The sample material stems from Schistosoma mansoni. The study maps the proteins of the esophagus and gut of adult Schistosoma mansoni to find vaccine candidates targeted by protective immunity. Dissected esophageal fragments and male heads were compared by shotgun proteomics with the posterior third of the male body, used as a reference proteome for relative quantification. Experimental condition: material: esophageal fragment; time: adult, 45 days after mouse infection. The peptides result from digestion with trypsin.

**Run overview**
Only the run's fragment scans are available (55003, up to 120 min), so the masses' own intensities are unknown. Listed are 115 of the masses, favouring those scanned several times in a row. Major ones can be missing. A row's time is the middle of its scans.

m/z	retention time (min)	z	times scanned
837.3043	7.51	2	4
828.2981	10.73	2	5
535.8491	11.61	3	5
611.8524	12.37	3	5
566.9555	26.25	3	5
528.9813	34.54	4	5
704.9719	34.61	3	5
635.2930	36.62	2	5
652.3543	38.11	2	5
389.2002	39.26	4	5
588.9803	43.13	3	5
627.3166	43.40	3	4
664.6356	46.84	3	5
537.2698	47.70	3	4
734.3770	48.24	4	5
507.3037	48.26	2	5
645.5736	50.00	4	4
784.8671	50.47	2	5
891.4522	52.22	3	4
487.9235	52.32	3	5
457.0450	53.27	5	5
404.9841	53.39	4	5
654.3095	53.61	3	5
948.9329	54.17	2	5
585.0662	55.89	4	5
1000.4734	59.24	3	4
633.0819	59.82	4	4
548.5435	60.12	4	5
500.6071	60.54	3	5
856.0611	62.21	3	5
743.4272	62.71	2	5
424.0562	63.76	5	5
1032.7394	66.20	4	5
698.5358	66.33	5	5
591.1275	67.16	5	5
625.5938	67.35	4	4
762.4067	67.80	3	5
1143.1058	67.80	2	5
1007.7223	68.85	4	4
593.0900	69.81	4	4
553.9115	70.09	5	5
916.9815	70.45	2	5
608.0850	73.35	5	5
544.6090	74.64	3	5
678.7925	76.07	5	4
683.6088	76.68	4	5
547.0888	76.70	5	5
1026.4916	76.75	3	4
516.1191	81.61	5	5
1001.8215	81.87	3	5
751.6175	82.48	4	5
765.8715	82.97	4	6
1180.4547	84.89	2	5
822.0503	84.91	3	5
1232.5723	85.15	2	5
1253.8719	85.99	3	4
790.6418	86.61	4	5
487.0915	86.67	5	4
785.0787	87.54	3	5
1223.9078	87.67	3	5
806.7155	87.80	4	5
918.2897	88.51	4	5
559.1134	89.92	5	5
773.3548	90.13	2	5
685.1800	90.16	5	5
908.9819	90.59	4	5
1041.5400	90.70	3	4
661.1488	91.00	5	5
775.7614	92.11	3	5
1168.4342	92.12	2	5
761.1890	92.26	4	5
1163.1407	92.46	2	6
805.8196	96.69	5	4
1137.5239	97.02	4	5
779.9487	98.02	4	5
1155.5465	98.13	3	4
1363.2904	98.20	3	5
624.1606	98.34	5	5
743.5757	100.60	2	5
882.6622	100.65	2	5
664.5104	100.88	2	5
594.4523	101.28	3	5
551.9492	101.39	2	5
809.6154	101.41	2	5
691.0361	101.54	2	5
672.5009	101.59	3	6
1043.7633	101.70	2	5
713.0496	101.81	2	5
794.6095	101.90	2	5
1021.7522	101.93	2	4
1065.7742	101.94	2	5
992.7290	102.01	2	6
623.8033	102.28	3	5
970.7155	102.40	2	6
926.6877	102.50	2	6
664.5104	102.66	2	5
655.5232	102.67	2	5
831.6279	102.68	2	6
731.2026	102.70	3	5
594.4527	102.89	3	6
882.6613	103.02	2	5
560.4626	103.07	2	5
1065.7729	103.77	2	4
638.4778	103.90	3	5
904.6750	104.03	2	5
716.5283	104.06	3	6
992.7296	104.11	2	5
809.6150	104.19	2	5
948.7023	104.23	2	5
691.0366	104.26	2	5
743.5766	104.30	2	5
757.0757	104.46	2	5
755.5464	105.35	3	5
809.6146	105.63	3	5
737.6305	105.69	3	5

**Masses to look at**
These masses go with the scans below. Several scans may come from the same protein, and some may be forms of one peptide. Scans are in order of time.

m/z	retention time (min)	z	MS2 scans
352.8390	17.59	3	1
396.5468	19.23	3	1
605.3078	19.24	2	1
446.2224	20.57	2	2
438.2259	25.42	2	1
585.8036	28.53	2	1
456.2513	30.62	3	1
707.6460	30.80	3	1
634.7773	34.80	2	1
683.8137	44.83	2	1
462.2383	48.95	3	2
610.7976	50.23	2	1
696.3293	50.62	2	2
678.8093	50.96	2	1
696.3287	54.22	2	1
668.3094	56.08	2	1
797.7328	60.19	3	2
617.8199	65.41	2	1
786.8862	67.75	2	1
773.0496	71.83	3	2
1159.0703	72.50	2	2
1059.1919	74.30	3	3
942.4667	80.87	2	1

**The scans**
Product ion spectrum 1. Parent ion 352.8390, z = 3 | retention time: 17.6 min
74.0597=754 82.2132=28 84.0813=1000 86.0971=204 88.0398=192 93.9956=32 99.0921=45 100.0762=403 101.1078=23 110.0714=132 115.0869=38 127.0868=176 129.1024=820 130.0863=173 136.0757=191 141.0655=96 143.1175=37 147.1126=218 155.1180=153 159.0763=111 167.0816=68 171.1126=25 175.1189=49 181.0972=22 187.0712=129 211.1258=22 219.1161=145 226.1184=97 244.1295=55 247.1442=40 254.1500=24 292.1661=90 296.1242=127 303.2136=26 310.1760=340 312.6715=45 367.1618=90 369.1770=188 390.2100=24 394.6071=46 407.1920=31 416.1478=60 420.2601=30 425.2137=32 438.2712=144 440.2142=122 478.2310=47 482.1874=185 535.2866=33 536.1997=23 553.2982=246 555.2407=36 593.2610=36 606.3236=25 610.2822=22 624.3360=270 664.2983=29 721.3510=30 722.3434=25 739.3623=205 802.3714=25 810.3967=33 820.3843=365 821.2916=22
Putative IDs: {"M[Oxidation]VADADKYK": 0.99}
From: Heat shock 70 kDa protein homolog (P08418)
Explained peaks:
- y1+, 147.1126
- y1++, 74.0597
- y2+, 310.1760
- y3+, 438.2712
- y4+, 553.2982
- y5+, 624.3360
- y5++, 312.6715
- y6+, 739.3623
- y7+, 810.3967
- y1-H2O+, 129.1024
- y1-NH3+, 130.0863
- y2-H2O+, 292.1661
- y3-H2O+, 420.2601
- y3-NH3++, 211.1258
- y4-H2O+, 535.2866
- y5-H2O+, 606.3236
- y6-H2O+, 721.3510
- b3-CH4SO+, 254.1500
- b4-CH4SO+, 369.1770
- b5-CH4SO+, 440.2142
- b6-CH4SO+, 555.2407
- a2+, 219.1161
- int DKY, 407.1920
- int ADKY, 478.2310
- imm(K-NH3), 84.0813
- imm(D), 88.0398
- imm(K), 101.1078
- imm(Y), 136.0757

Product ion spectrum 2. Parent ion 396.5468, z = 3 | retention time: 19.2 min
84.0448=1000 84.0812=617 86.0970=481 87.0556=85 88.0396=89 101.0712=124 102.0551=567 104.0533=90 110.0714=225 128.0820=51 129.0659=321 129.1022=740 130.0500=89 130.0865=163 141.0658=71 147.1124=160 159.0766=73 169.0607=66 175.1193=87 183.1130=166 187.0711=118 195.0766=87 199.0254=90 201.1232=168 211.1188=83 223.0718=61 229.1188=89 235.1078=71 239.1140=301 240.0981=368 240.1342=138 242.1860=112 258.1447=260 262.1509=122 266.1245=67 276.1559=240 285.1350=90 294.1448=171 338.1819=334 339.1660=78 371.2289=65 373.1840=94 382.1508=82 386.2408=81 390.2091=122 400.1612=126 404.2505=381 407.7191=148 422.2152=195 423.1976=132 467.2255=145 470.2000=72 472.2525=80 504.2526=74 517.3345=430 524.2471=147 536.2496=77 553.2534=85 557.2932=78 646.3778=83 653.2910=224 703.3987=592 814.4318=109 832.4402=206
Putative IDs: {"QQVEGELKEK": 0.99}
From: Heat shock 70 kDa protein homolog (P08418)
Explained peaks:
- y1+, 147.1124
- y2+, 276.1559
- y3+, 404.2505
- y4+, 517.3345
- y5+, 646.3778
- y6+, 703.3987
- y7+, 832.4402
- y1-H2O+, 129.1022
- y1-NH3+, 130.0865
- y2-H2O+, 258.1447
- y3-H2O+, 386.2408
- y7-H2O+, 814.4318
- y7-H2O++, 407.7191
- b2-H2O+, 239.1140
- b2-NH3+, 240.0981
- b3-H2O+, 338.1819
- b3-NH3+, 339.1660
- b4-H2O+, 467.2255
- b5-H2O+, 524.2471
- b6-H2O+, 653.2910
- a1+, 101.0712
- int EG-CO, 159.0766
- int EG-H2O, 169.0607
- int EG, 187.0711
- int VE-CO, 201.1232
- int VE, 229.1188
- int LK, 242.1860
- int ELK, 371.2289
- imm(E-H2O), 84.0448
- imm(K-NH3), 84.0812
- imm(L/I), 86.0970
- imm(E), 102.0551

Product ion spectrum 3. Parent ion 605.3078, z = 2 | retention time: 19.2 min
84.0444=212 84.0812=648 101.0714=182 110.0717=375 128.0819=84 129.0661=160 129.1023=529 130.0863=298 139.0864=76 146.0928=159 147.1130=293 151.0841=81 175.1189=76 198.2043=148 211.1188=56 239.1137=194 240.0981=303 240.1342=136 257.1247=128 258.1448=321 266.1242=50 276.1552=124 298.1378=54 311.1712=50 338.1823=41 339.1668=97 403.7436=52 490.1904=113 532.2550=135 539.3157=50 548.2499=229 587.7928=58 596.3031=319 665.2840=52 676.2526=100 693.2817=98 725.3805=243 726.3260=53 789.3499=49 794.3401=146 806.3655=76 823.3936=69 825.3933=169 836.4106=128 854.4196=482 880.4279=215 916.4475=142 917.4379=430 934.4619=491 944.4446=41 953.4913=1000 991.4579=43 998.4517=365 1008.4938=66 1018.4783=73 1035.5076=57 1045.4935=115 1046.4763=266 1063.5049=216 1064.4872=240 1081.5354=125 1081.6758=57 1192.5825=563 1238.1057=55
Against scan 2, this peptide measures about 21.98 Da heavier. The peaks in common include scan 2's y1+ and y2+. Moved by the same mass: scan 2's y7+ to 854.4196.
Putative IDs: {"QQVEGELKEK with a sodium ion in place of a proton (+21.982 Da) (unlocalised)": 0.90}
From: Heat shock 70 kDa protein homolog (P08418)
Explained peaks:
- y1+, 147.1130
- y2+, 276.1552
- y7+, 854.4196
- y8+, 953.4913
- b2+, 257.1247
- b6+, 693.2817
- b7+, 806.3655
- b8+, 934.4619
- b9+, 1063.5049
- b9++, 532.2550
- y1-H2O+, 129.1023
- y1-NH3+, 130.0863
- y2-H2O+, 258.1448
- y7-H2O+, 836.4106
- b2-H2O+, 239.1137
- b2-NH3+, 240.0981
- b3-H2O+, 338.1823
- b3-NH3+, 339.1668
- b4-NH3+, 490.1904
- b6-NH3+, 676.2526
- b8-H2O+, 916.4475
- b8-NH3+, 917.4379
- b9-H2O+, 1045.4935
- b9-NH3+, 1046.4763
- a1+, 101.0714
- a6+, 665.2840
- a9+, 1035.5076
- parent-H2O++, 596.3031
- imm(E-H2O), 84.0444
- imm(K-NH3), 84.0812

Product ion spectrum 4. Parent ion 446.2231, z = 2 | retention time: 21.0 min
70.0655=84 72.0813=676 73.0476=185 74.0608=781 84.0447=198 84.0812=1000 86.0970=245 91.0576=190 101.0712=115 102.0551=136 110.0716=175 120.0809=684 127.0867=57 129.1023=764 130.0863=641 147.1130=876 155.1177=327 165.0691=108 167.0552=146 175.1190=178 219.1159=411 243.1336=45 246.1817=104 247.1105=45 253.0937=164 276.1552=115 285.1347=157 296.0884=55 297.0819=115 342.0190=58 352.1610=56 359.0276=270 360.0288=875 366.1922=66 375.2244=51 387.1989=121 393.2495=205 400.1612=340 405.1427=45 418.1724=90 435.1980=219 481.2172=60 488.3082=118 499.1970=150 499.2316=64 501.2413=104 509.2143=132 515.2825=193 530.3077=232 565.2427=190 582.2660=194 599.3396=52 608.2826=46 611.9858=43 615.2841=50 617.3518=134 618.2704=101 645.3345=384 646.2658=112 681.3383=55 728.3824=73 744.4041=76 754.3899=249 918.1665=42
Putative IDs: {"M[Oxidation]VDHFVK": 0.99}
From: Heat shock 70 kDa protein homolog (P08418)
Explained peaks:
- y1+, 147.1130
- y2+, 246.1817
- y3+, 393.2495
- y4+, 530.3077
- y5+, 645.3345
- y6+, 744.4041
- b2+, 247.1105
- b4+, 499.1970
- b5+, 646.2658
- y1-H2O+, 129.1023
- y1-NH3+, 130.0863
- b4-CH4SO+, 435.1980
- b5-CH4SO+, 582.2660
- b6-CH4SO+, 681.3383
- a2+, 219.1159
- a5+, 618.2704
- int VDH, 352.1610
- int DHF, 400.1612
- int VDHF, 499.2316
- imm(V), 72.0813
- imm(K-NH3), 84.0812
- imm(H), 110.0716
- imm(F), 120.0809
Likely co-fragmented peptide: M[Oxidation]QELVEK, charge 2, m/z 446.73; its peaks: y2+ 276.1552, y3+ 375.2244, b3+ 405.1427, y4+ 488.3082, y5+ 617.3518

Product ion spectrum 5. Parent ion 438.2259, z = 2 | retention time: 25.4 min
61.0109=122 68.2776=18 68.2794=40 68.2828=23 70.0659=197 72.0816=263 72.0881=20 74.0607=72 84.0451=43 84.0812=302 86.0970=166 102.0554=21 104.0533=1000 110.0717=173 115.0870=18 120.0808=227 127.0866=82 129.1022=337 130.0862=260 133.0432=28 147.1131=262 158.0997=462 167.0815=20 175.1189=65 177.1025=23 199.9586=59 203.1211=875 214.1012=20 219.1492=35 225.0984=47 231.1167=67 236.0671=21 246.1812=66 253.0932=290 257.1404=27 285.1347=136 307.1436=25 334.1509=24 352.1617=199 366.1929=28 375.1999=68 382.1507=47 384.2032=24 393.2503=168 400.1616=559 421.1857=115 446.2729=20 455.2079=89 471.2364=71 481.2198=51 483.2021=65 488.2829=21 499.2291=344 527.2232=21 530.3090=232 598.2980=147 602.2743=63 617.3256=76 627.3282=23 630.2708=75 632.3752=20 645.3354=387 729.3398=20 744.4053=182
Compared with scan 4, the neutral mass is about 15.99 Da lighter. Shared peaks include scan 4's y1+, y2+, y3+, y4+, y5+ and y6+. Moved by the same mass: that scan's b2+ to 231.1167, b4+ to 483.2021, b5+ to 630.2708.
Putative IDs: {"MVDHFVK": 0.99}
From: Heat shock 70 kDa protein homolog (P08418)
Explained peaks:
- y1+, 147.1131
- y2+, 246.1812
- y3+, 393.2503
- y4+, 530.3090
- y5+, 645.3354
- y6+, 744.4053
- b2+, 231.1167
- b4+, 483.2021
- b5+, 630.2708
- b6+, 729.3398
- y1-H2O+, 129.1022
- y1-NH3+, 130.0862
- y5-H2O+, 627.3282
- a2+, 203.1211
- a4+, 455.2079
- a5+, 602.2743
- int DH-CO, 225.0984
- int DH, 253.0932
- int HF-CO, 257.1404
- int HF, 285.1347
- int VDH, 352.1617
- int HFV, 384.2032
- int DHF, 400.1616
- int VDHF, 499.2291
- imm(V), 72.0816
- imm(K-NH3), 84.0812
- imm(M), 104.0533
- imm(H), 110.0717
- imm(F), 120.0808

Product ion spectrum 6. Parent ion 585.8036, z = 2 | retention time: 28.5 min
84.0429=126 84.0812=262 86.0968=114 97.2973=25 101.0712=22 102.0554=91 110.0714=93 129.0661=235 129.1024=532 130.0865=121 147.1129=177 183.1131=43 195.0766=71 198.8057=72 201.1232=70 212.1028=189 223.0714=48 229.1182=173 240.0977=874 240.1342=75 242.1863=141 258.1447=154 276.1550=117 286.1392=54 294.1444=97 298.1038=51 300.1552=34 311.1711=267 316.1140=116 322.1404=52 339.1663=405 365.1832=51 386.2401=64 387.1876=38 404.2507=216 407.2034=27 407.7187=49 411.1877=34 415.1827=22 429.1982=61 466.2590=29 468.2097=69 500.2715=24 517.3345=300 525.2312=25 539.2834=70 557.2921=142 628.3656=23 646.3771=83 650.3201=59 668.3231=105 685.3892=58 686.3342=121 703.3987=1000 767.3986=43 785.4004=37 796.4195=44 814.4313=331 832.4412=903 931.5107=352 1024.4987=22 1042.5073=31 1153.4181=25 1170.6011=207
Compared with scan 2, the neutral mass is about 17.03 Da lighter. Shared peaks include that scan's y1+, y2+, y3+, y4+, y5+, y6+ and y7+.
Putative IDs: {"[Gln->pyro-Glu]-QQVEGELKEK": 0.99}
From: Heat shock 70 kDa protein homolog (P08418)
Explained peaks:
- y1+, 147.1129
- y2+, 276.1550
- y3+, 404.2507
- y4+, 517.3345
- y5+, 646.3771
- y6+, 703.3987
- y7+, 832.4412
- y8+, 931.5107
- y8++, 466.2590
- b2+, 240.0977
- b3+, 339.1663
- b4+, 468.2097
- b5+, 525.2312
- b9+, 1024.4987
- y1-H2O+, 129.1024
- y1-NH3+, 130.0865
- y2-H2O+, 258.1447
- y3-H2O+, 386.2401
- y5-H2O+, 628.3656
- y6-H2O+, 685.3892
- y7-H2O+, 814.4313
- y7-H2O++, 407.7187
- b2-NH3+, 223.0714
- b3-NH3+, 322.1404
- a1+, 84.0429
- a2+, 212.1028
- a3+, 311.1711
- parent+, 1170.6011
- int VE-CO, 201.1232
- int VE, 229.1182
- int LK, 242.1863
- int VEG, 286.1392
- int EGE-H2O, 298.1038
- int GEL, 300.1552
- int EGE, 316.1140
- int VEGE, 415.1827
- int EGEL, 429.1982
- int ELKE, 500.2715
- imm(K-NH3), 84.0812
- imm(L/I), 86.0968
- imm(Q), 101.0712
- imm(E), 102.0554

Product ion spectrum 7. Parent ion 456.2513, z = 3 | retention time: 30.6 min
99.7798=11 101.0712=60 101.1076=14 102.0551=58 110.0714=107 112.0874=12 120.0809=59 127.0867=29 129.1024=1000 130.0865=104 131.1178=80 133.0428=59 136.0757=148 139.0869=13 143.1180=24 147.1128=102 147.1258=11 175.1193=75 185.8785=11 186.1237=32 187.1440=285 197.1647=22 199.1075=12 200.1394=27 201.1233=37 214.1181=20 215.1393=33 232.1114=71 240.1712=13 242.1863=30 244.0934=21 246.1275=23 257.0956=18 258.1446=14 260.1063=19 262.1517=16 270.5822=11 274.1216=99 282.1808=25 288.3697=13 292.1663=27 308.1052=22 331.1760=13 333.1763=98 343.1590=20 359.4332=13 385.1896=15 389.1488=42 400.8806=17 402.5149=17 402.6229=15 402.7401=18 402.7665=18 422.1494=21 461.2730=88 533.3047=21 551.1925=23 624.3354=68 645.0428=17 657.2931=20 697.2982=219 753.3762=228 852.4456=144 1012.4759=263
Putative IDs: {"LKIC[Carbamidomethyl]VEYKGEK": 0.99}
From: Heat shock 70 kDa protein homolog (P08418)
Explained peaks:
- y1+, 147.1128
- y3+, 333.1763
- y4+, 461.2730
- y5+, 624.3354
- y6+, 753.3762
- y7+, 852.4456
- y8+, 1012.4759
- b2+, 242.1863
- y1-H2O+, 129.1024
- y1-NH3+, 130.0865
- y2-H2O+, 258.1446
- int C[Carbamidomethyl]VE, 389.1488
- imm(K), 101.1076
- imm(E), 102.0551
- imm(C(cam)), 133.0428
- imm(Y), 136.0757

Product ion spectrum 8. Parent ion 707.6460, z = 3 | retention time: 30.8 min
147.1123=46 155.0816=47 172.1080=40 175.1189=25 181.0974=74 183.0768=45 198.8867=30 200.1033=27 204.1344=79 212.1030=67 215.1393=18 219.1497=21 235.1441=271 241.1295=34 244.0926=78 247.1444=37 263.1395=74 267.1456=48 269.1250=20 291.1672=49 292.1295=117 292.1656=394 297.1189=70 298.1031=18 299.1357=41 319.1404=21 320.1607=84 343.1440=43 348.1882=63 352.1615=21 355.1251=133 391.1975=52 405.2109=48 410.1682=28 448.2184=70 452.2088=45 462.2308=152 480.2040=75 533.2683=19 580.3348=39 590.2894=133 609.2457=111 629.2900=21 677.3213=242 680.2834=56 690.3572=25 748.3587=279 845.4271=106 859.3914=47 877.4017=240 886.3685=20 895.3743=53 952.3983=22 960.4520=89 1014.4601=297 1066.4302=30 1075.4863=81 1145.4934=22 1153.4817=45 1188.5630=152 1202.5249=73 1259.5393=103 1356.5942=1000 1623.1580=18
Putative IDs: {"VYQAGGMPGGMHEASDAGGGSGK": 0.90}
From: a variant or close relative of Heat shock 70 kDa protein homolog (P08418)
Explained peaks:
- y1+, 147.1123
- y2+, 204.1344
- y3+, 291.1672
- y4+, 348.1882
- y5+, 405.2109
- y7+, 533.2683
- b2+, 263.1395
- b3+, 391.1975
- b4+, 462.2308
- a2+, 235.1441

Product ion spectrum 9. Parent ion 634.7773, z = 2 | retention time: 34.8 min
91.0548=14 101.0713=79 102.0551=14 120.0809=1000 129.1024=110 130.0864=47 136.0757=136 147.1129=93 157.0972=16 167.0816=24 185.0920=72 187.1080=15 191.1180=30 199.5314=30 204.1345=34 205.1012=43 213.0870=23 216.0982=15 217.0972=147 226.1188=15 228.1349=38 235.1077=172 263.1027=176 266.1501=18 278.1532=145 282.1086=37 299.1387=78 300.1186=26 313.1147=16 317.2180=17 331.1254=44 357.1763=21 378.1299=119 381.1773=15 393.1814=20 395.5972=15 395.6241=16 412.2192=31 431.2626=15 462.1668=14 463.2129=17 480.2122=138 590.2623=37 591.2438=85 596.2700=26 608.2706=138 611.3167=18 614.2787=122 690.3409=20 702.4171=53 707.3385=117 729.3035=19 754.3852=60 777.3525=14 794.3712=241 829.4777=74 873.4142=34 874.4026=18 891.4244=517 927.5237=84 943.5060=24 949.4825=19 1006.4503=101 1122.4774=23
Putative IDs: {"FDDPSVQSDMK": 0.99}
From: Heat shock 70 kDa protein homolog (P08418)
Explained peaks:
- y1+, 147.1129
- y2+, 278.1532
- y3+, 393.1814
- y4+, 480.2122
- y5+, 608.2706
- y6+, 707.3385
- y7+, 794.3712
- y8+, 891.4244
- y9+, 1006.4503
- b2+, 263.1027
- b3+, 378.1299
- y1-H2O+, 129.1024
- y1-NH3+, 130.0864
- y5-H2O+, 590.2623
- y5-NH3+, 591.2438
- y8-H2O+, 873.4142
- y8-NH3+, 874.4026
- a2+, 235.1077
- int PS-CO, 157.0972
- int PS-H2O, 167.0816
- int PS, 185.0920
- int SV, 187.1080
- int DP, 213.0870
- int QS, 216.0982
- int DPS-H2O, 282.1086
- int DPS, 300.1186
- int QSD-H2O, 313.1147
- int QSD, 331.1254
- int PSVQ, 412.2192
- int QSDM, 462.1668
- int PSVQSD, 614.2787
- imm(Q), 101.0713
- imm(F), 120.0809
Likely co-fragmented peptide: LNEC[Carbamidomethyl]QSNQPQGSLQIGK, charge 3, m/z 634.31; its peaks: y2+ 204.1345, b2+ 228.1349, y3+ 317.2180, b3+ 357.1763, y7+ 702.4171, y9+ 927.5237

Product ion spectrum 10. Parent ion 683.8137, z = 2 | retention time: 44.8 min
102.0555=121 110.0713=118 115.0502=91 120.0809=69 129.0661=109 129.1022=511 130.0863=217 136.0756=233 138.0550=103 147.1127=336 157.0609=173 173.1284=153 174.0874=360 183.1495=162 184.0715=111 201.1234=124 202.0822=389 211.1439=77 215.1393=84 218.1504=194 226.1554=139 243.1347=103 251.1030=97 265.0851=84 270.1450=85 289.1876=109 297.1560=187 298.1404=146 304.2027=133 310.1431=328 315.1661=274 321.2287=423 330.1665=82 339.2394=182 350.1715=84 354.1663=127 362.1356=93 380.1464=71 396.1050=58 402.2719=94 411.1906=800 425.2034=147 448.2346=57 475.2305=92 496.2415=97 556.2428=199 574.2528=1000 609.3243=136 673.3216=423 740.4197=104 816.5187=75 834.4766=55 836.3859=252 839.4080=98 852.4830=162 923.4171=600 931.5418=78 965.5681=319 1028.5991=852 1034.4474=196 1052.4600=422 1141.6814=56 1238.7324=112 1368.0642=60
Putative IDs: {"NSLESYVYTM[Dioxidation]K": 0.90}
From: Heat shock 70 kDa protein homolog (P08418)
Explained peaks:
- y1+, 147.1127
- y2+, 310.1431
- y3+, 411.1906
- y4+, 574.2528
- y5+, 673.3216
- y6+, 836.3859
- y7+, 923.4171
- y8+, 1052.4600
- b2+, 202.0822
- b3+, 315.1661
- y1-H2O+, 129.1022
- y1-NH3+, 130.0863
- y4-H2O+, 556.2428
- y8-H2O+, 1034.4474
- b2-H2O+, 184.0715
- b3-H2O+, 297.1560
- b3-NH3+, 298.1404
- a2+, 174.0874
- int SL-CO, 173.1284
- int SL, 201.1234
- int LE-CO, 215.1393
- int LE, 243.1347
- int SY, 251.1030
- int TM[Dioxidation], 265.0851
- int SLE, 330.1665
- int SYV, 350.1715
- int ESY-H2O, 362.1356
- int ESY, 380.1464
- imm(E), 102.0555
- imm(Y), 136.0756

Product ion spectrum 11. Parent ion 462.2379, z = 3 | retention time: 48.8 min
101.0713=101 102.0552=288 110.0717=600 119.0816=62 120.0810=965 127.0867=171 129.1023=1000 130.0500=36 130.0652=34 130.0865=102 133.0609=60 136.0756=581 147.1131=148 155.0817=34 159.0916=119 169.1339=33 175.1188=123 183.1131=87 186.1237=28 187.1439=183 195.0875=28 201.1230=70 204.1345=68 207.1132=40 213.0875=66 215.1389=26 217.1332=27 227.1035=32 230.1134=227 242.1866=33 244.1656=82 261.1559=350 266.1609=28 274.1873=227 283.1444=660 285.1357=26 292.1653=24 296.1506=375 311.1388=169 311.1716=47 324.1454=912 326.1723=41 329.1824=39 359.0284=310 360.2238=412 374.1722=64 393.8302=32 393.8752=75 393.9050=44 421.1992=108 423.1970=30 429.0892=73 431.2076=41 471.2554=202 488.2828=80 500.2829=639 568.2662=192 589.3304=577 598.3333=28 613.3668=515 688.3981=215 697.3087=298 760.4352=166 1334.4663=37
Putative IDs: {"HWPFEVTQVGGK": 0.99}
From: Heat shock 70 kDa protein homolog (P08418)
Explained peaks:
- y1+, 147.1131
- y2+, 204.1345
- y3+, 261.1559
- y4+, 360.2238
- y5+, 488.2828
- y6+, 589.3304
- y7+, 688.3981
- b2+, 324.1454
- b3+, 421.1992
- b4+, 568.2662
- b5+, 697.3087
- y1-H2O+, 129.1023
- y1-NH3+, 130.0865
- y2-H2O+, 186.1237
- y5-NH3+, 471.2554
- a2+, 296.1506
- int VT-H2O, 183.1131
- int VT, 201.1230
- int TQ, 230.1134
- int VTQ-H2O, 311.1716
- int VTQ, 329.1824
- int PFE, 374.1722
- int WPF, 431.2076
- imm(Q), 101.0713
- imm(E), 102.0552
- imm(H), 110.0717
- imm(F), 120.0810
- imm(W), 159.0916

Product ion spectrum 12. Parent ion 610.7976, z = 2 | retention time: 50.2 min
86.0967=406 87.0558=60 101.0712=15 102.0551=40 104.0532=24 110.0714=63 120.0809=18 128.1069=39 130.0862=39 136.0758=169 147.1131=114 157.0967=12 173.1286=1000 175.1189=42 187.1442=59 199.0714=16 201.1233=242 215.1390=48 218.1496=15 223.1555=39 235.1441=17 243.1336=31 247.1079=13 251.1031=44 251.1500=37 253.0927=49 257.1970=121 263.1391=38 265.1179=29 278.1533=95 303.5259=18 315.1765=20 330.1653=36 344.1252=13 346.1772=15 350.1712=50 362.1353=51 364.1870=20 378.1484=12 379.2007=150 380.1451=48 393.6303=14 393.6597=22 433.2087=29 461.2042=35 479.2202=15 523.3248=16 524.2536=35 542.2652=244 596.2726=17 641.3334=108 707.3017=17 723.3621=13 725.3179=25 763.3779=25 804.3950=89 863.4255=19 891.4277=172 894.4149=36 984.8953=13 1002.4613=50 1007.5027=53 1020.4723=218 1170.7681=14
Putative IDs: {"SLESYVYTMK": 0.99}
From: Heat shock 70 kDa protein homolog (P08418)
Explained peaks:
- y1+, 147.1131
- y2+, 278.1533
- y3+, 379.2007
- y4+, 542.2652
- y5+, 641.3334
- y6+, 804.3950
- y7+, 891.4277
- y8+, 1020.4723
- b2+, 201.1233
- b3+, 330.1653
- y1-NH3+, 130.0862
- y4-H2O+, 524.2536
- y8-H2O+, 1002.4613
- a2+, 173.1286
- int LE-CO, 215.1390
- int YV-CO, 235.1441
- int LE, 243.1336
- int YT-H2O, 247.1079
- int SY, 251.1031
- int YV, 263.1391
- int YT, 265.1179
- int VYT-H2O, 346.1772
- int SYV, 350.1712
- int ESY-H2O, 362.1353
- int VYT, 364.1870
- int ESY, 380.1451
- imm(L/I), 86.0967
- imm(E), 102.0551
- imm(M), 104.0532
- imm(Y), 136.0758

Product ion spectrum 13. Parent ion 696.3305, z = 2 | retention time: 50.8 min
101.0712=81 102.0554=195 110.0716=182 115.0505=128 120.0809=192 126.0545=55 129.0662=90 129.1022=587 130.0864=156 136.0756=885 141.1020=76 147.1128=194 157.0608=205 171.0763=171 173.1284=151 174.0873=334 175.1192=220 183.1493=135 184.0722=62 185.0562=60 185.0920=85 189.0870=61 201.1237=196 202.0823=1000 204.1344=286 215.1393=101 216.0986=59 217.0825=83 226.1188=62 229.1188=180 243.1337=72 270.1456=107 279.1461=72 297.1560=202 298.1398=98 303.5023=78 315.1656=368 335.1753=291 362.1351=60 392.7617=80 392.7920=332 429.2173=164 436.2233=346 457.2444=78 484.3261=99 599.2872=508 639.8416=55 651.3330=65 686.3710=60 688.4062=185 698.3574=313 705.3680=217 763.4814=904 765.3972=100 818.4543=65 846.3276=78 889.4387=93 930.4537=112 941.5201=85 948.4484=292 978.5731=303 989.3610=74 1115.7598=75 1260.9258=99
Compared with scan 10, the neutral mass is about 25.03 Da heavier. Shared peaks include that scan's b2+, b3+ and y1+. Shifted by that mass: scan 10's y2+ to 335.1753, y3+ to 436.2233, y4+ to 599.2872, y5+ to 698.3574, y7+ to 948.4484.
Putative IDs: {"NSLESYVYTM[Carbamidomethyl]K": 0.75}
From: Heat shock 70 kDa protein homolog (P08418), if the peptide is right
Explained peaks:
- y1+, 147.1128
- y2+, 335.1753
- y3+, 436.2233
- y4+, 599.2872
- y5+, 698.3574
- y7+, 948.4484
- b2+, 202.0823
- b3+, 315.1656
- y1-H2O+, 129.1022
- y1-NH3+, 130.0864
- b2-H2O+, 184.0722
- b2-NH3+, 185.0562
- b3-H2O+, 297.1560
- b3-NH3+, 298.1398
- a2+, 174.0873
- int SL-CO, 173.1284
- int ES-CO, 189.0870
- int SL, 201.1237
- int LE-CO, 215.1393
- int ES, 217.0825
- int LE, 243.1337
- imm(E), 102.0554
- imm(Y), 136.0756

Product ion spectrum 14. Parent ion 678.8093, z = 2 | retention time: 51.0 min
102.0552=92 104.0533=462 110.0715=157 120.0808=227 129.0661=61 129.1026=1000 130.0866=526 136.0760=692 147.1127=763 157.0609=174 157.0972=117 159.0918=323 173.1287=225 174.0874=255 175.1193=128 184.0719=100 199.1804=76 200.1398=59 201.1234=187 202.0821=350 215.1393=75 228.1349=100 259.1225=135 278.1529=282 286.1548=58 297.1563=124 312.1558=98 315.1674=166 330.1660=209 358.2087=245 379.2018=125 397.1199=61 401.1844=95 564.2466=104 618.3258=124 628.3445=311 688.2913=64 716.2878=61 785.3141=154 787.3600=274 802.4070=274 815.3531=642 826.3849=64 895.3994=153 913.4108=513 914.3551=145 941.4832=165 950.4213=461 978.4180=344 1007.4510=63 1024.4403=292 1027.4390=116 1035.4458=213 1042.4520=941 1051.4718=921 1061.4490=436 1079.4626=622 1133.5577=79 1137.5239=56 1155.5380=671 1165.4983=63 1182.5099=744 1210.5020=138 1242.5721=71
Putative IDs: none found

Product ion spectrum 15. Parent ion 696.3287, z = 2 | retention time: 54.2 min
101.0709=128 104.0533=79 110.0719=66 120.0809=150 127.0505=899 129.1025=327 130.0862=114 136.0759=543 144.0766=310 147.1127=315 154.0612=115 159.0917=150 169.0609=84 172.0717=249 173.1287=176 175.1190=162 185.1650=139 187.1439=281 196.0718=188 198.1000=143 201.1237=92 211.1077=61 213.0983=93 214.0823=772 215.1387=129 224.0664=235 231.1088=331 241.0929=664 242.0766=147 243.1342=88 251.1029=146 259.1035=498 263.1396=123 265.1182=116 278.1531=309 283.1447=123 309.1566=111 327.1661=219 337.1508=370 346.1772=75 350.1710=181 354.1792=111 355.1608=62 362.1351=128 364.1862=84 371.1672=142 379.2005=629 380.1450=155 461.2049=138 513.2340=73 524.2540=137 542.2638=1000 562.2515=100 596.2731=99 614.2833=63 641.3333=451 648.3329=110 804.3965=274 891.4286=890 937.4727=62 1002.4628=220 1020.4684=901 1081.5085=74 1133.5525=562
Against scan 12, this peptide measures about 171.06 Da heavier. Recurring here: that scan's y1+, y2+, y3+, y4+, y5+, y6+, y7+ and y8+.
Putative IDs: {"[Carbamidomethyl]-NSLESYVYTMK": 0.85}
From: Heat shock 70 kDa protein homolog (P08418)
Explained peaks:
- y1+, 147.1127
- y2+, 278.1531
- y3+, 379.2005
- y4+, 542.2638
- y5+, 641.3333
- y6+, 804.3965
- y7+, 891.4286
- y8+, 1020.4684
- y9+, 1133.5525
- b1+, 172.0717
- b2+, 259.1035
- y1-H2O+, 129.1025
- y1-NH3+, 130.0862
- y4-H2O+, 524.2540
- y8-H2O+, 1002.4628
- b2-H2O+, 241.0929
- b2-NH3+, 242.0766
- b3-H2O+, 354.1792
- b3-NH3+, 355.1608
- a1+, 144.0766
- a2+, 231.1088
- int SL-CO, 173.1287
- int SL, 201.1237
- int LE-CO, 215.1387
- int LE, 243.1342
- int SY, 251.1029
- int YV, 263.1396
- int YT, 265.1182
- int VYT-H2O, 346.1772
- int SYV, 350.1710
- int ESY-H2O, 362.1351
- int VYT, 364.1862
- int ESY, 380.1450
- int SYVY, 513.2340
- imm(M), 104.0533
- imm(Y), 136.0759

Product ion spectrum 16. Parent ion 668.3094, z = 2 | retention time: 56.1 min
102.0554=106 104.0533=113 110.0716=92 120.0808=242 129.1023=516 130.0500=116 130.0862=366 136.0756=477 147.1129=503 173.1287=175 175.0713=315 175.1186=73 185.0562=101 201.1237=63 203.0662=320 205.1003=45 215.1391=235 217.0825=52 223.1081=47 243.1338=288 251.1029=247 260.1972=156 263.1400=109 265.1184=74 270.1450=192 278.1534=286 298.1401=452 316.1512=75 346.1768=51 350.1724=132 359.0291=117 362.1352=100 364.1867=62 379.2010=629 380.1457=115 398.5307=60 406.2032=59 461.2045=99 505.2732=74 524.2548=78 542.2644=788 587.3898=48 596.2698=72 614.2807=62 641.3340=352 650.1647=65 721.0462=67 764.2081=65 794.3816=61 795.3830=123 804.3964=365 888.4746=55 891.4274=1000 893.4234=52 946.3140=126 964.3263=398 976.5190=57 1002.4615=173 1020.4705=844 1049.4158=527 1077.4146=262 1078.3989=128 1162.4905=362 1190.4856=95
Compared with scan 15, this peptide measures about 56.04 Da lighter. The peaks in common include that scan's y1+, y2+, y3+, y4+, y5+, y6+, y7+ and y8+. Shifted by that mass: scan 15's b2+ to 203.0662.
Putative IDs: {"N[Deamidated]SLESYVYTMK": 0.98}
From: Heat shock 70 kDa protein homolog (P08418)
Explained peaks:
- y1+, 147.1129
- y2+, 278.1534
- y3+, 379.2010
- y4+, 542.2644
- y5+, 641.3340
- y6+, 804.3964
- y7+, 891.4274
- y8+, 1020.4705
- b2+, 203.0662
- b3+, 316.1512
- y1-H2O+, 129.1023
- y1-NH3+, 130.0862
- y4-H2O+, 524.2548
- y8-H2O+, 1002.4615
- b2-H2O+, 185.0562
- b3-H2O+, 298.1401
- a2+, 175.0713
- int SL-CO, 173.1287
- int SL, 201.1237
- int LE-CO, 215.1391
- int ES, 217.0825
- int SY-CO, 223.1081
- int LE, 243.1338
- int SY, 251.1029
- int YV, 263.1400
- int YT, 265.1184
- int VYT-H2O, 346.1768
- int SYV, 350.1724
- int ESY-H2O, 362.1352
- int VYT, 364.1867
- int ESY, 380.1457
- imm(E), 102.0554
- imm(M), 104.0533
- imm(Y), 136.0756

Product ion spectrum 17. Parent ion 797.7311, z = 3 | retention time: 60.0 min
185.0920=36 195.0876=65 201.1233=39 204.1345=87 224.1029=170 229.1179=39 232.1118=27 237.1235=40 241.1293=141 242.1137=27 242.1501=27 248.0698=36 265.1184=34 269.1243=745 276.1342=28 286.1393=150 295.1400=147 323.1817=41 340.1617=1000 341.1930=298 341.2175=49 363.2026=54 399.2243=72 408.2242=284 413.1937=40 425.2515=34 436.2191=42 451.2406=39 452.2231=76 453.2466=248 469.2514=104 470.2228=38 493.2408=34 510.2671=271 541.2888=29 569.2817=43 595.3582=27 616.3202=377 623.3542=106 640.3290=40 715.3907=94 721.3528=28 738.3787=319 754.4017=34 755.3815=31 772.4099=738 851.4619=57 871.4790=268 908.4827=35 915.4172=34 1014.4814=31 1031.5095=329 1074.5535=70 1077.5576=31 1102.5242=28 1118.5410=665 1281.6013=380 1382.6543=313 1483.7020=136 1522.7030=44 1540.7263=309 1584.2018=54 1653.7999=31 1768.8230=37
Putative IDs: {"[Carbamidomethyl]-PNAIGIDLGTTYSC[Carbamidomethyl]VGVFQHGK": 0.70}
From: Heat shock 70 kDa protein homolog (P08418), if the peptide is right
Explained peaks:
- y2+, 204.1345
- y3+, 341.1930
- y4+, 469.2514
- y5+, 616.3202
- y6+, 715.3907
- y7+, 772.4099
- y8+, 871.4790
- y9+, 1031.5095
- y10+, 1118.5410
- y11+, 1281.6013
- y12+, 1382.6543
- y13+, 1483.7020
- y14+, 1540.7263
- y15+, 1653.7999
- y16+, 1768.8230
- b2+, 269.1243
- b3+, 340.1617
- b4+, 453.2466
- b5+, 510.2671
- b6+, 623.3542
- b7+, 738.3787
- b8+, 851.4619
- b9+, 908.4827
- y3-H2O+, 323.1817
- y4-H2O+, 451.2406
- y4-NH3+, 452.2231
- y7-NH3+, 755.3815
- y9-NH3+, 1014.4814
- y14-H2O+, 1522.7030
- b4-NH3+, 436.2191
- b5-NH3+, 493.2408
- b7-NH3+, 721.3528
- a2+, 241.1293
- a4+, 425.2515
- a6+, 595.3582
- int HG, 195.0876
- int ID-CO, 201.1233
- int ID, 229.1179
- int TY-CO, 237.1235
- int AIG, 242.1501
- int SC[Carbamidomethyl], 248.0698
- int TY, 265.1184
- int FQ, 276.1342
- int GID, 286.1393
- int IGID, 399.2243
- int FQH, 413.1937

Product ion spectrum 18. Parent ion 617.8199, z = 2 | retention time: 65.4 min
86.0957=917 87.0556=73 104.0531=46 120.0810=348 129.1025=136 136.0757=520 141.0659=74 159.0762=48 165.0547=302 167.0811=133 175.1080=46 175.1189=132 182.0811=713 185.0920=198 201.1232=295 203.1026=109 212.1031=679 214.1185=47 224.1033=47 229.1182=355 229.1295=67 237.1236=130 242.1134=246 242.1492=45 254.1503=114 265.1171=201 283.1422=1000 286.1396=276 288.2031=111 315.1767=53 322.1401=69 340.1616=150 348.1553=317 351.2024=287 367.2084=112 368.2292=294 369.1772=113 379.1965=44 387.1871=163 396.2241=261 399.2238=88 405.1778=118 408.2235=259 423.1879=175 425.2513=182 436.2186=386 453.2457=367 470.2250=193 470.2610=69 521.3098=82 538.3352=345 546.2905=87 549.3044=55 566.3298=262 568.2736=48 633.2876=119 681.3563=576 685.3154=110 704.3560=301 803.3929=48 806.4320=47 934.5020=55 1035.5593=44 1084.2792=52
Putative IDs: {"PNAIGIDLGTTY": 0.99}
From: Heat shock 70 kDa protein homolog (P08418)
Explained peaks:
- y1+, 182.0811
- b2+, 212.1031
- b3+, 283.1422
- b4+, 396.2241
- b5+, 453.2457
- b6+, 566.3298
- b7+, 681.3563
- y2-H2O+, 265.1171
- y4-H2O+, 423.1879
- b4-NH3+, 379.1965
- b5-NH3+, 436.2186
- b6-NH3+, 549.3044
- b10-H2O+, 934.5020
- a4+, 368.2292
- a5+, 425.2513
- a6+, 538.3352
- int GT-H2O, 141.0659
- int GT, 159.0762
- int TT-CO, 175.1080
- int TT-H2O, 185.0920
- int ID-CO, 201.1232
- int TT, 203.1026
- int ID, 229.1182
- int AIG, 242.1492
- int GID, 286.1396
- int DLGT, 387.1871
- int IGID, 399.2238
- imm(L/I), 86.0957
- imm(N), 87.0556
- imm(Y), 136.0757

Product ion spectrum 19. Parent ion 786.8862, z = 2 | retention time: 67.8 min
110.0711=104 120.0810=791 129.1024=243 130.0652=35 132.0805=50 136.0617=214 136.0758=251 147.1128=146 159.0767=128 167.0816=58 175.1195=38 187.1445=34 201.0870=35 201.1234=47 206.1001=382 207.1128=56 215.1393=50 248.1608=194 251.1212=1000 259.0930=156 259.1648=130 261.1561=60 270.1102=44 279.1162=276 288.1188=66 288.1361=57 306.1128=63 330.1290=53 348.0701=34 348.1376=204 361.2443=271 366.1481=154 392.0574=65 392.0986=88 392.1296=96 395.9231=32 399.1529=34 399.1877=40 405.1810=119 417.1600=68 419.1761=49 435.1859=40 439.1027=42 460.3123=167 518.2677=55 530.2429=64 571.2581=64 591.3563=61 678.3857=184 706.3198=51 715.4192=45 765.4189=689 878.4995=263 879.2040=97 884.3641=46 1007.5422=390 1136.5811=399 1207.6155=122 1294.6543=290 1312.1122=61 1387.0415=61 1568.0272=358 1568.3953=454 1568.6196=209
Putative IDs: {"MFSAEEISSMVLTK": 0.99}
From: Heat shock 70 kDa protein homolog (P08418)
Explained peaks:
- y1+, 147.1128
- y2+, 248.1608
- y3+, 361.2443
- y4+, 460.3123
- y5+, 591.3563
- y6+, 678.3857
- y7+, 765.4189
- y8+, 878.4995
- y9+, 1007.5422
- y10+, 1136.5811
- y11+, 1207.6155
- y12+, 1294.6543
- b2+, 279.1162
- b3+, 366.1481
- y1-H2O+, 129.1024
- b3-H2O+, 348.1376
- b4-H2O+, 419.1761
- a2+, 251.1212
- int SA, 159.0767
- int LT-CO, 187.1445
- int AE, 201.0870
- int IS, 201.1234
- int LT, 215.1393
- int EE, 259.0930
- int SAE-H2O, 270.1102
- int SAE, 288.1188
- int SSM, 306.1128
- int AEE, 330.1290
- int SSMV, 405.1810
- int SAEE, 417.1600
- int FSAE, 435.1859
- imm(F), 120.0810

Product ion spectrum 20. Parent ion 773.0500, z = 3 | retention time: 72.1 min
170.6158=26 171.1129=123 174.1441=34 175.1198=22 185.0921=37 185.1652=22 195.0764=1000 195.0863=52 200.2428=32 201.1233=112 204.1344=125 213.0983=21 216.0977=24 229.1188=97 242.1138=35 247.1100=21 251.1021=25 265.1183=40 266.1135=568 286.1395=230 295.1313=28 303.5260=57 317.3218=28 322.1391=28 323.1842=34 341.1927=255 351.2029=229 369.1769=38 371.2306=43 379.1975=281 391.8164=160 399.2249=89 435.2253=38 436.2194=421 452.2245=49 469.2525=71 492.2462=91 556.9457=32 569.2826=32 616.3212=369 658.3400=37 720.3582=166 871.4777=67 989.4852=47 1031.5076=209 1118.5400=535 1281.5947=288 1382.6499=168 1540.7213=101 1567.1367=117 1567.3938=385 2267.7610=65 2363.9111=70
Putative IDs: {"PN[Ammonia-loss]AIGIDLGTTYSC[Carbamidomethyl]VGVFQHGK": 0.75}
From: Heat shock 70 kDa protein homolog (P08418), if the peptide is right
Explained peaks:
- y2+, 204.1344
- y3+, 341.1927
- y4+, 469.2525
- y5+, 616.3212
- y8+, 871.4777
- y9+, 1031.5076
- y10+, 1118.5400
- y11+, 1281.5947
- y12+, 1382.6499
- y14+, 1540.7213
- b2+, 195.0764
- b3+, 266.1135
- b4+, 379.1975
- b5+, 436.2194
- y3-H2O+, 323.1842
- y4-NH3+, 452.2245
- a4+, 351.2029
- int IG, 171.1129
- int HG, 195.0863
- int ID-CO, 201.1233
- int ID, 229.1188
- int TY-H2O, 247.1100
- int YS, 251.1021
- int TY, 265.1183
- int GID, 286.1395
- int IGID, 399.2249

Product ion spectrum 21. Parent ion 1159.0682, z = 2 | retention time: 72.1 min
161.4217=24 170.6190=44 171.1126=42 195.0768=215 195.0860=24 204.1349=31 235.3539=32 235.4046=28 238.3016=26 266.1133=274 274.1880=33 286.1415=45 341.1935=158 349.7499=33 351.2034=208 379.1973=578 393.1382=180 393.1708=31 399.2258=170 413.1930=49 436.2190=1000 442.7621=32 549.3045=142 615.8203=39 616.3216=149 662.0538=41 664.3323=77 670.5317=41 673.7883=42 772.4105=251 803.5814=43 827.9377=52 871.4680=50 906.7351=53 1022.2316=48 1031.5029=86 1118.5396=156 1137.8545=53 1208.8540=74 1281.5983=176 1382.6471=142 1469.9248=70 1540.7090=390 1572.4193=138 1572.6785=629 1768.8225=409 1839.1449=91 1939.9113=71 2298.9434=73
Putative IDs: {"PN[Ammonia-loss]AIGIDLGTTYSC[Carbamidomethyl]VGVFQHGK": 0.75}
From: Heat shock 70 kDa protein homolog (P08418), if the peptide is right
Explained peaks:
- y2+, 204.1349
- y3+, 341.1935
- y5+, 616.3216
- y7+, 772.4105
- y8+, 871.4680
- y9+, 1031.5029
- y10+, 1118.5396
- y11+, 1281.5983
- y12+, 1382.6471
- y14+, 1540.7090
- y16+, 1768.8225
- b2+, 195.0768
- b3+, 266.1133
- b4+, 379.1973
- b5+, 436.2190
- b6+, 549.3045
- b7+, 664.3323
- a4+, 351.2034
- int IG, 171.1126
- int HG, 195.0860
- int GID, 286.1415
- int IGID, 399.2258
- int FQH, 413.1930

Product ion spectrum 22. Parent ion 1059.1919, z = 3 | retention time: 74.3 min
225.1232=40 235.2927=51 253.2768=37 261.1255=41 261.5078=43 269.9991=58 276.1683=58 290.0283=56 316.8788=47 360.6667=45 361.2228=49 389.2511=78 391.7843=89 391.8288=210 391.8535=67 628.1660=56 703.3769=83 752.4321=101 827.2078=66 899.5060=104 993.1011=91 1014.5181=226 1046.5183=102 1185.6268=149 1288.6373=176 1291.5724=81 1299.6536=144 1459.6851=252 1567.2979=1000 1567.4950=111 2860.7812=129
Putative IDs: {"RTLSSSAQTNLEIDSLC[Carbamidomethyl]DGIDFYTVITR": 0.90}
From: a variant or close relative of Heat shock 70 kDa protein homolog (P08418)
Explained peaks:
- y2+, 276.1683
- y3+, 389.2511
- y6+, 752.4321
- y7+, 899.5060
- y8+, 1014.5181
- y11+, 1299.6536
- y12+, 1459.6851
- b7+, 703.3769
- b10+, 1046.5183
- b12+, 1288.6373

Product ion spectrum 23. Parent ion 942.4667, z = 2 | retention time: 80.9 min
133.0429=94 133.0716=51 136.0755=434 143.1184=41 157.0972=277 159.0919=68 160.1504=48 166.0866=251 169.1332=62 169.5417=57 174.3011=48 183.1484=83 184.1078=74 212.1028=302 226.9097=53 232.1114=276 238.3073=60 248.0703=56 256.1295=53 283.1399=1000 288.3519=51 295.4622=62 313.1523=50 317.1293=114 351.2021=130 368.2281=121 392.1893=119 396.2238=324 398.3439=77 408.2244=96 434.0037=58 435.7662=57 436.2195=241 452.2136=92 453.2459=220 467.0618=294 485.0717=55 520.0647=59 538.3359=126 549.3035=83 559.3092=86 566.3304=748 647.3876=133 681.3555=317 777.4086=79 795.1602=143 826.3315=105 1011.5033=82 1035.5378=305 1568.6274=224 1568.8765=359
Relative to scan 18, the neutral mass is about 649.29 Da heavier. Recurring here: that scan's b2+, b3+, b4+, b5+, b6+ and b7+.
Putative IDs: {"PNAIGIDLGTTYSC[Carbamidomethyl]VGVF": 0.90}
From: Heat shock 70 kDa protein homolog (P08418)
Explained peaks:
- y1+, 166.0866
- b2+, 212.1028
- b3+, 283.1399
- b4+, 396.2238
- b5+, 453.2459
- b6+, 566.3304
- b7+, 681.3555
- b5-NH3+, 436.2195
- b6-NH3+, 549.3035
- b8-NH3+, 777.4086
- b11-H2O+, 1035.5378
- a2+, 184.1078
- a4+, 368.2281
- a6+, 538.3359
- int VG, 157.0972
- int SC[Carbamidomethyl], 248.0703
- int C[Carbamidomethyl]VG, 317.1293
- imm(C(cam)), 133.0429
- imm(Y), 136.0755

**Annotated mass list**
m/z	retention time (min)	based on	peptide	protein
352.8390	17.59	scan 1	M[Oxidation]VADADKYK	Heat shock 70 kDa protein homolog (P08418)
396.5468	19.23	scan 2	QQVEGELKEK	Heat shock 70 kDa protein homolog (P08418)
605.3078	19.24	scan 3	QQVEGELKEK plus a sodium ion in place of a proton (+21.982 Da), site not determined	Heat shock 70 kDa protein homolog (P08418)
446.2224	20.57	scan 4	M[Oxidation]VDHFVK	Heat shock 70 kDa protein homolog (P08418)
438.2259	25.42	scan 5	MVDHFVK	Heat shock 70 kDa protein homolog (P08418)
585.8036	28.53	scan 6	[Gln->pyro-Glu]-QQVEGELKEK	Heat shock 70 kDa protein homolog (P08418)
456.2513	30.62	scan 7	LKIC[Carbamidomethyl]VEYKGEK	Heat shock 70 kDa protein homolog (P08418)
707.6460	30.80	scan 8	VYQAGGMPGGMHEASDAGGGSGK	a variant or close relative of Heat shock 70 kDa protein homolog (P08418)
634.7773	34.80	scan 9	FDDPSVQSDMK	Heat shock 70 kDa protein homolog (P08418)
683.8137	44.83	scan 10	NSLESYVYTM[Dioxidation]K	Heat shock 70 kDa protein homolog (P08418)
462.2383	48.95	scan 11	HWPFEVTQVGGK	Heat shock 70 kDa protein homolog (P08418)
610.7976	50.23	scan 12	SLESYVYTMK	Heat shock 70 kDa protein homolog (P08418)
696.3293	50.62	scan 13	NSLESYVYTM[Carbamidomethyl]K (uncertain)	Heat shock 70 kDa protein homolog (P08418), if the peptide is right
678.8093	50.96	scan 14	unassigned	-
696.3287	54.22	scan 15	[Carbamidomethyl]-NSLESYVYTMK	Heat shock 70 kDa protein homolog (P08418)
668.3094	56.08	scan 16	N[Deamidated]SLESYVYTMK	Heat shock 70 kDa protein homolog (P08418)
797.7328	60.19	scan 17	[Carbamidomethyl]-PNAIGIDLGTTYSC[Carbamidomethyl]VGVFQHGK (uncertain)	Heat shock 70 kDa protein homolog (P08418), if the peptide is right
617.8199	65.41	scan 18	PNAIGIDLGTTY	Heat shock 70 kDa protein homolog (P08418)
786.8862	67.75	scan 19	MFSAEEISSMVLTK	Heat shock 70 kDa protein homolog (P08418)
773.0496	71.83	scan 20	PN[Ammonia-loss]AIGIDLGTTYSC[Carbamidomethyl]VGVFQHGK (uncertain)	Heat shock 70 kDa protein homolog (P08418), if the peptide is right
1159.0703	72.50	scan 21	PN[Ammonia-loss]AIGIDLGTTYSC[Carbamidomethyl]VGVFQHGK (uncertain)	Heat shock 70 kDa protein homolog (P08418), if the peptide is right
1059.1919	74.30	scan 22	RTLSSSAQTNLEIDSLC[Carbamidomethyl]DGIDFYTVITR	a variant or close relative of Heat shock 70 kDa protein homolog (P08418)
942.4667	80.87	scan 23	PNAIGIDLGTTYSC[Carbamidomethyl]VGVF	Heat shock 70 kDa protein homolog (P08418)

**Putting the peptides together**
- Scans 1, 2, 3, 4, 5, 6, 7, 8, 9, 10, 11, 12, 15, 16, 18, 19, 22 and 23: 13 peptides of Heat shock 70 kDa protein homolog (P08418) or of its close relatives. Scans 13, 17, 20 and 21 may belong here too.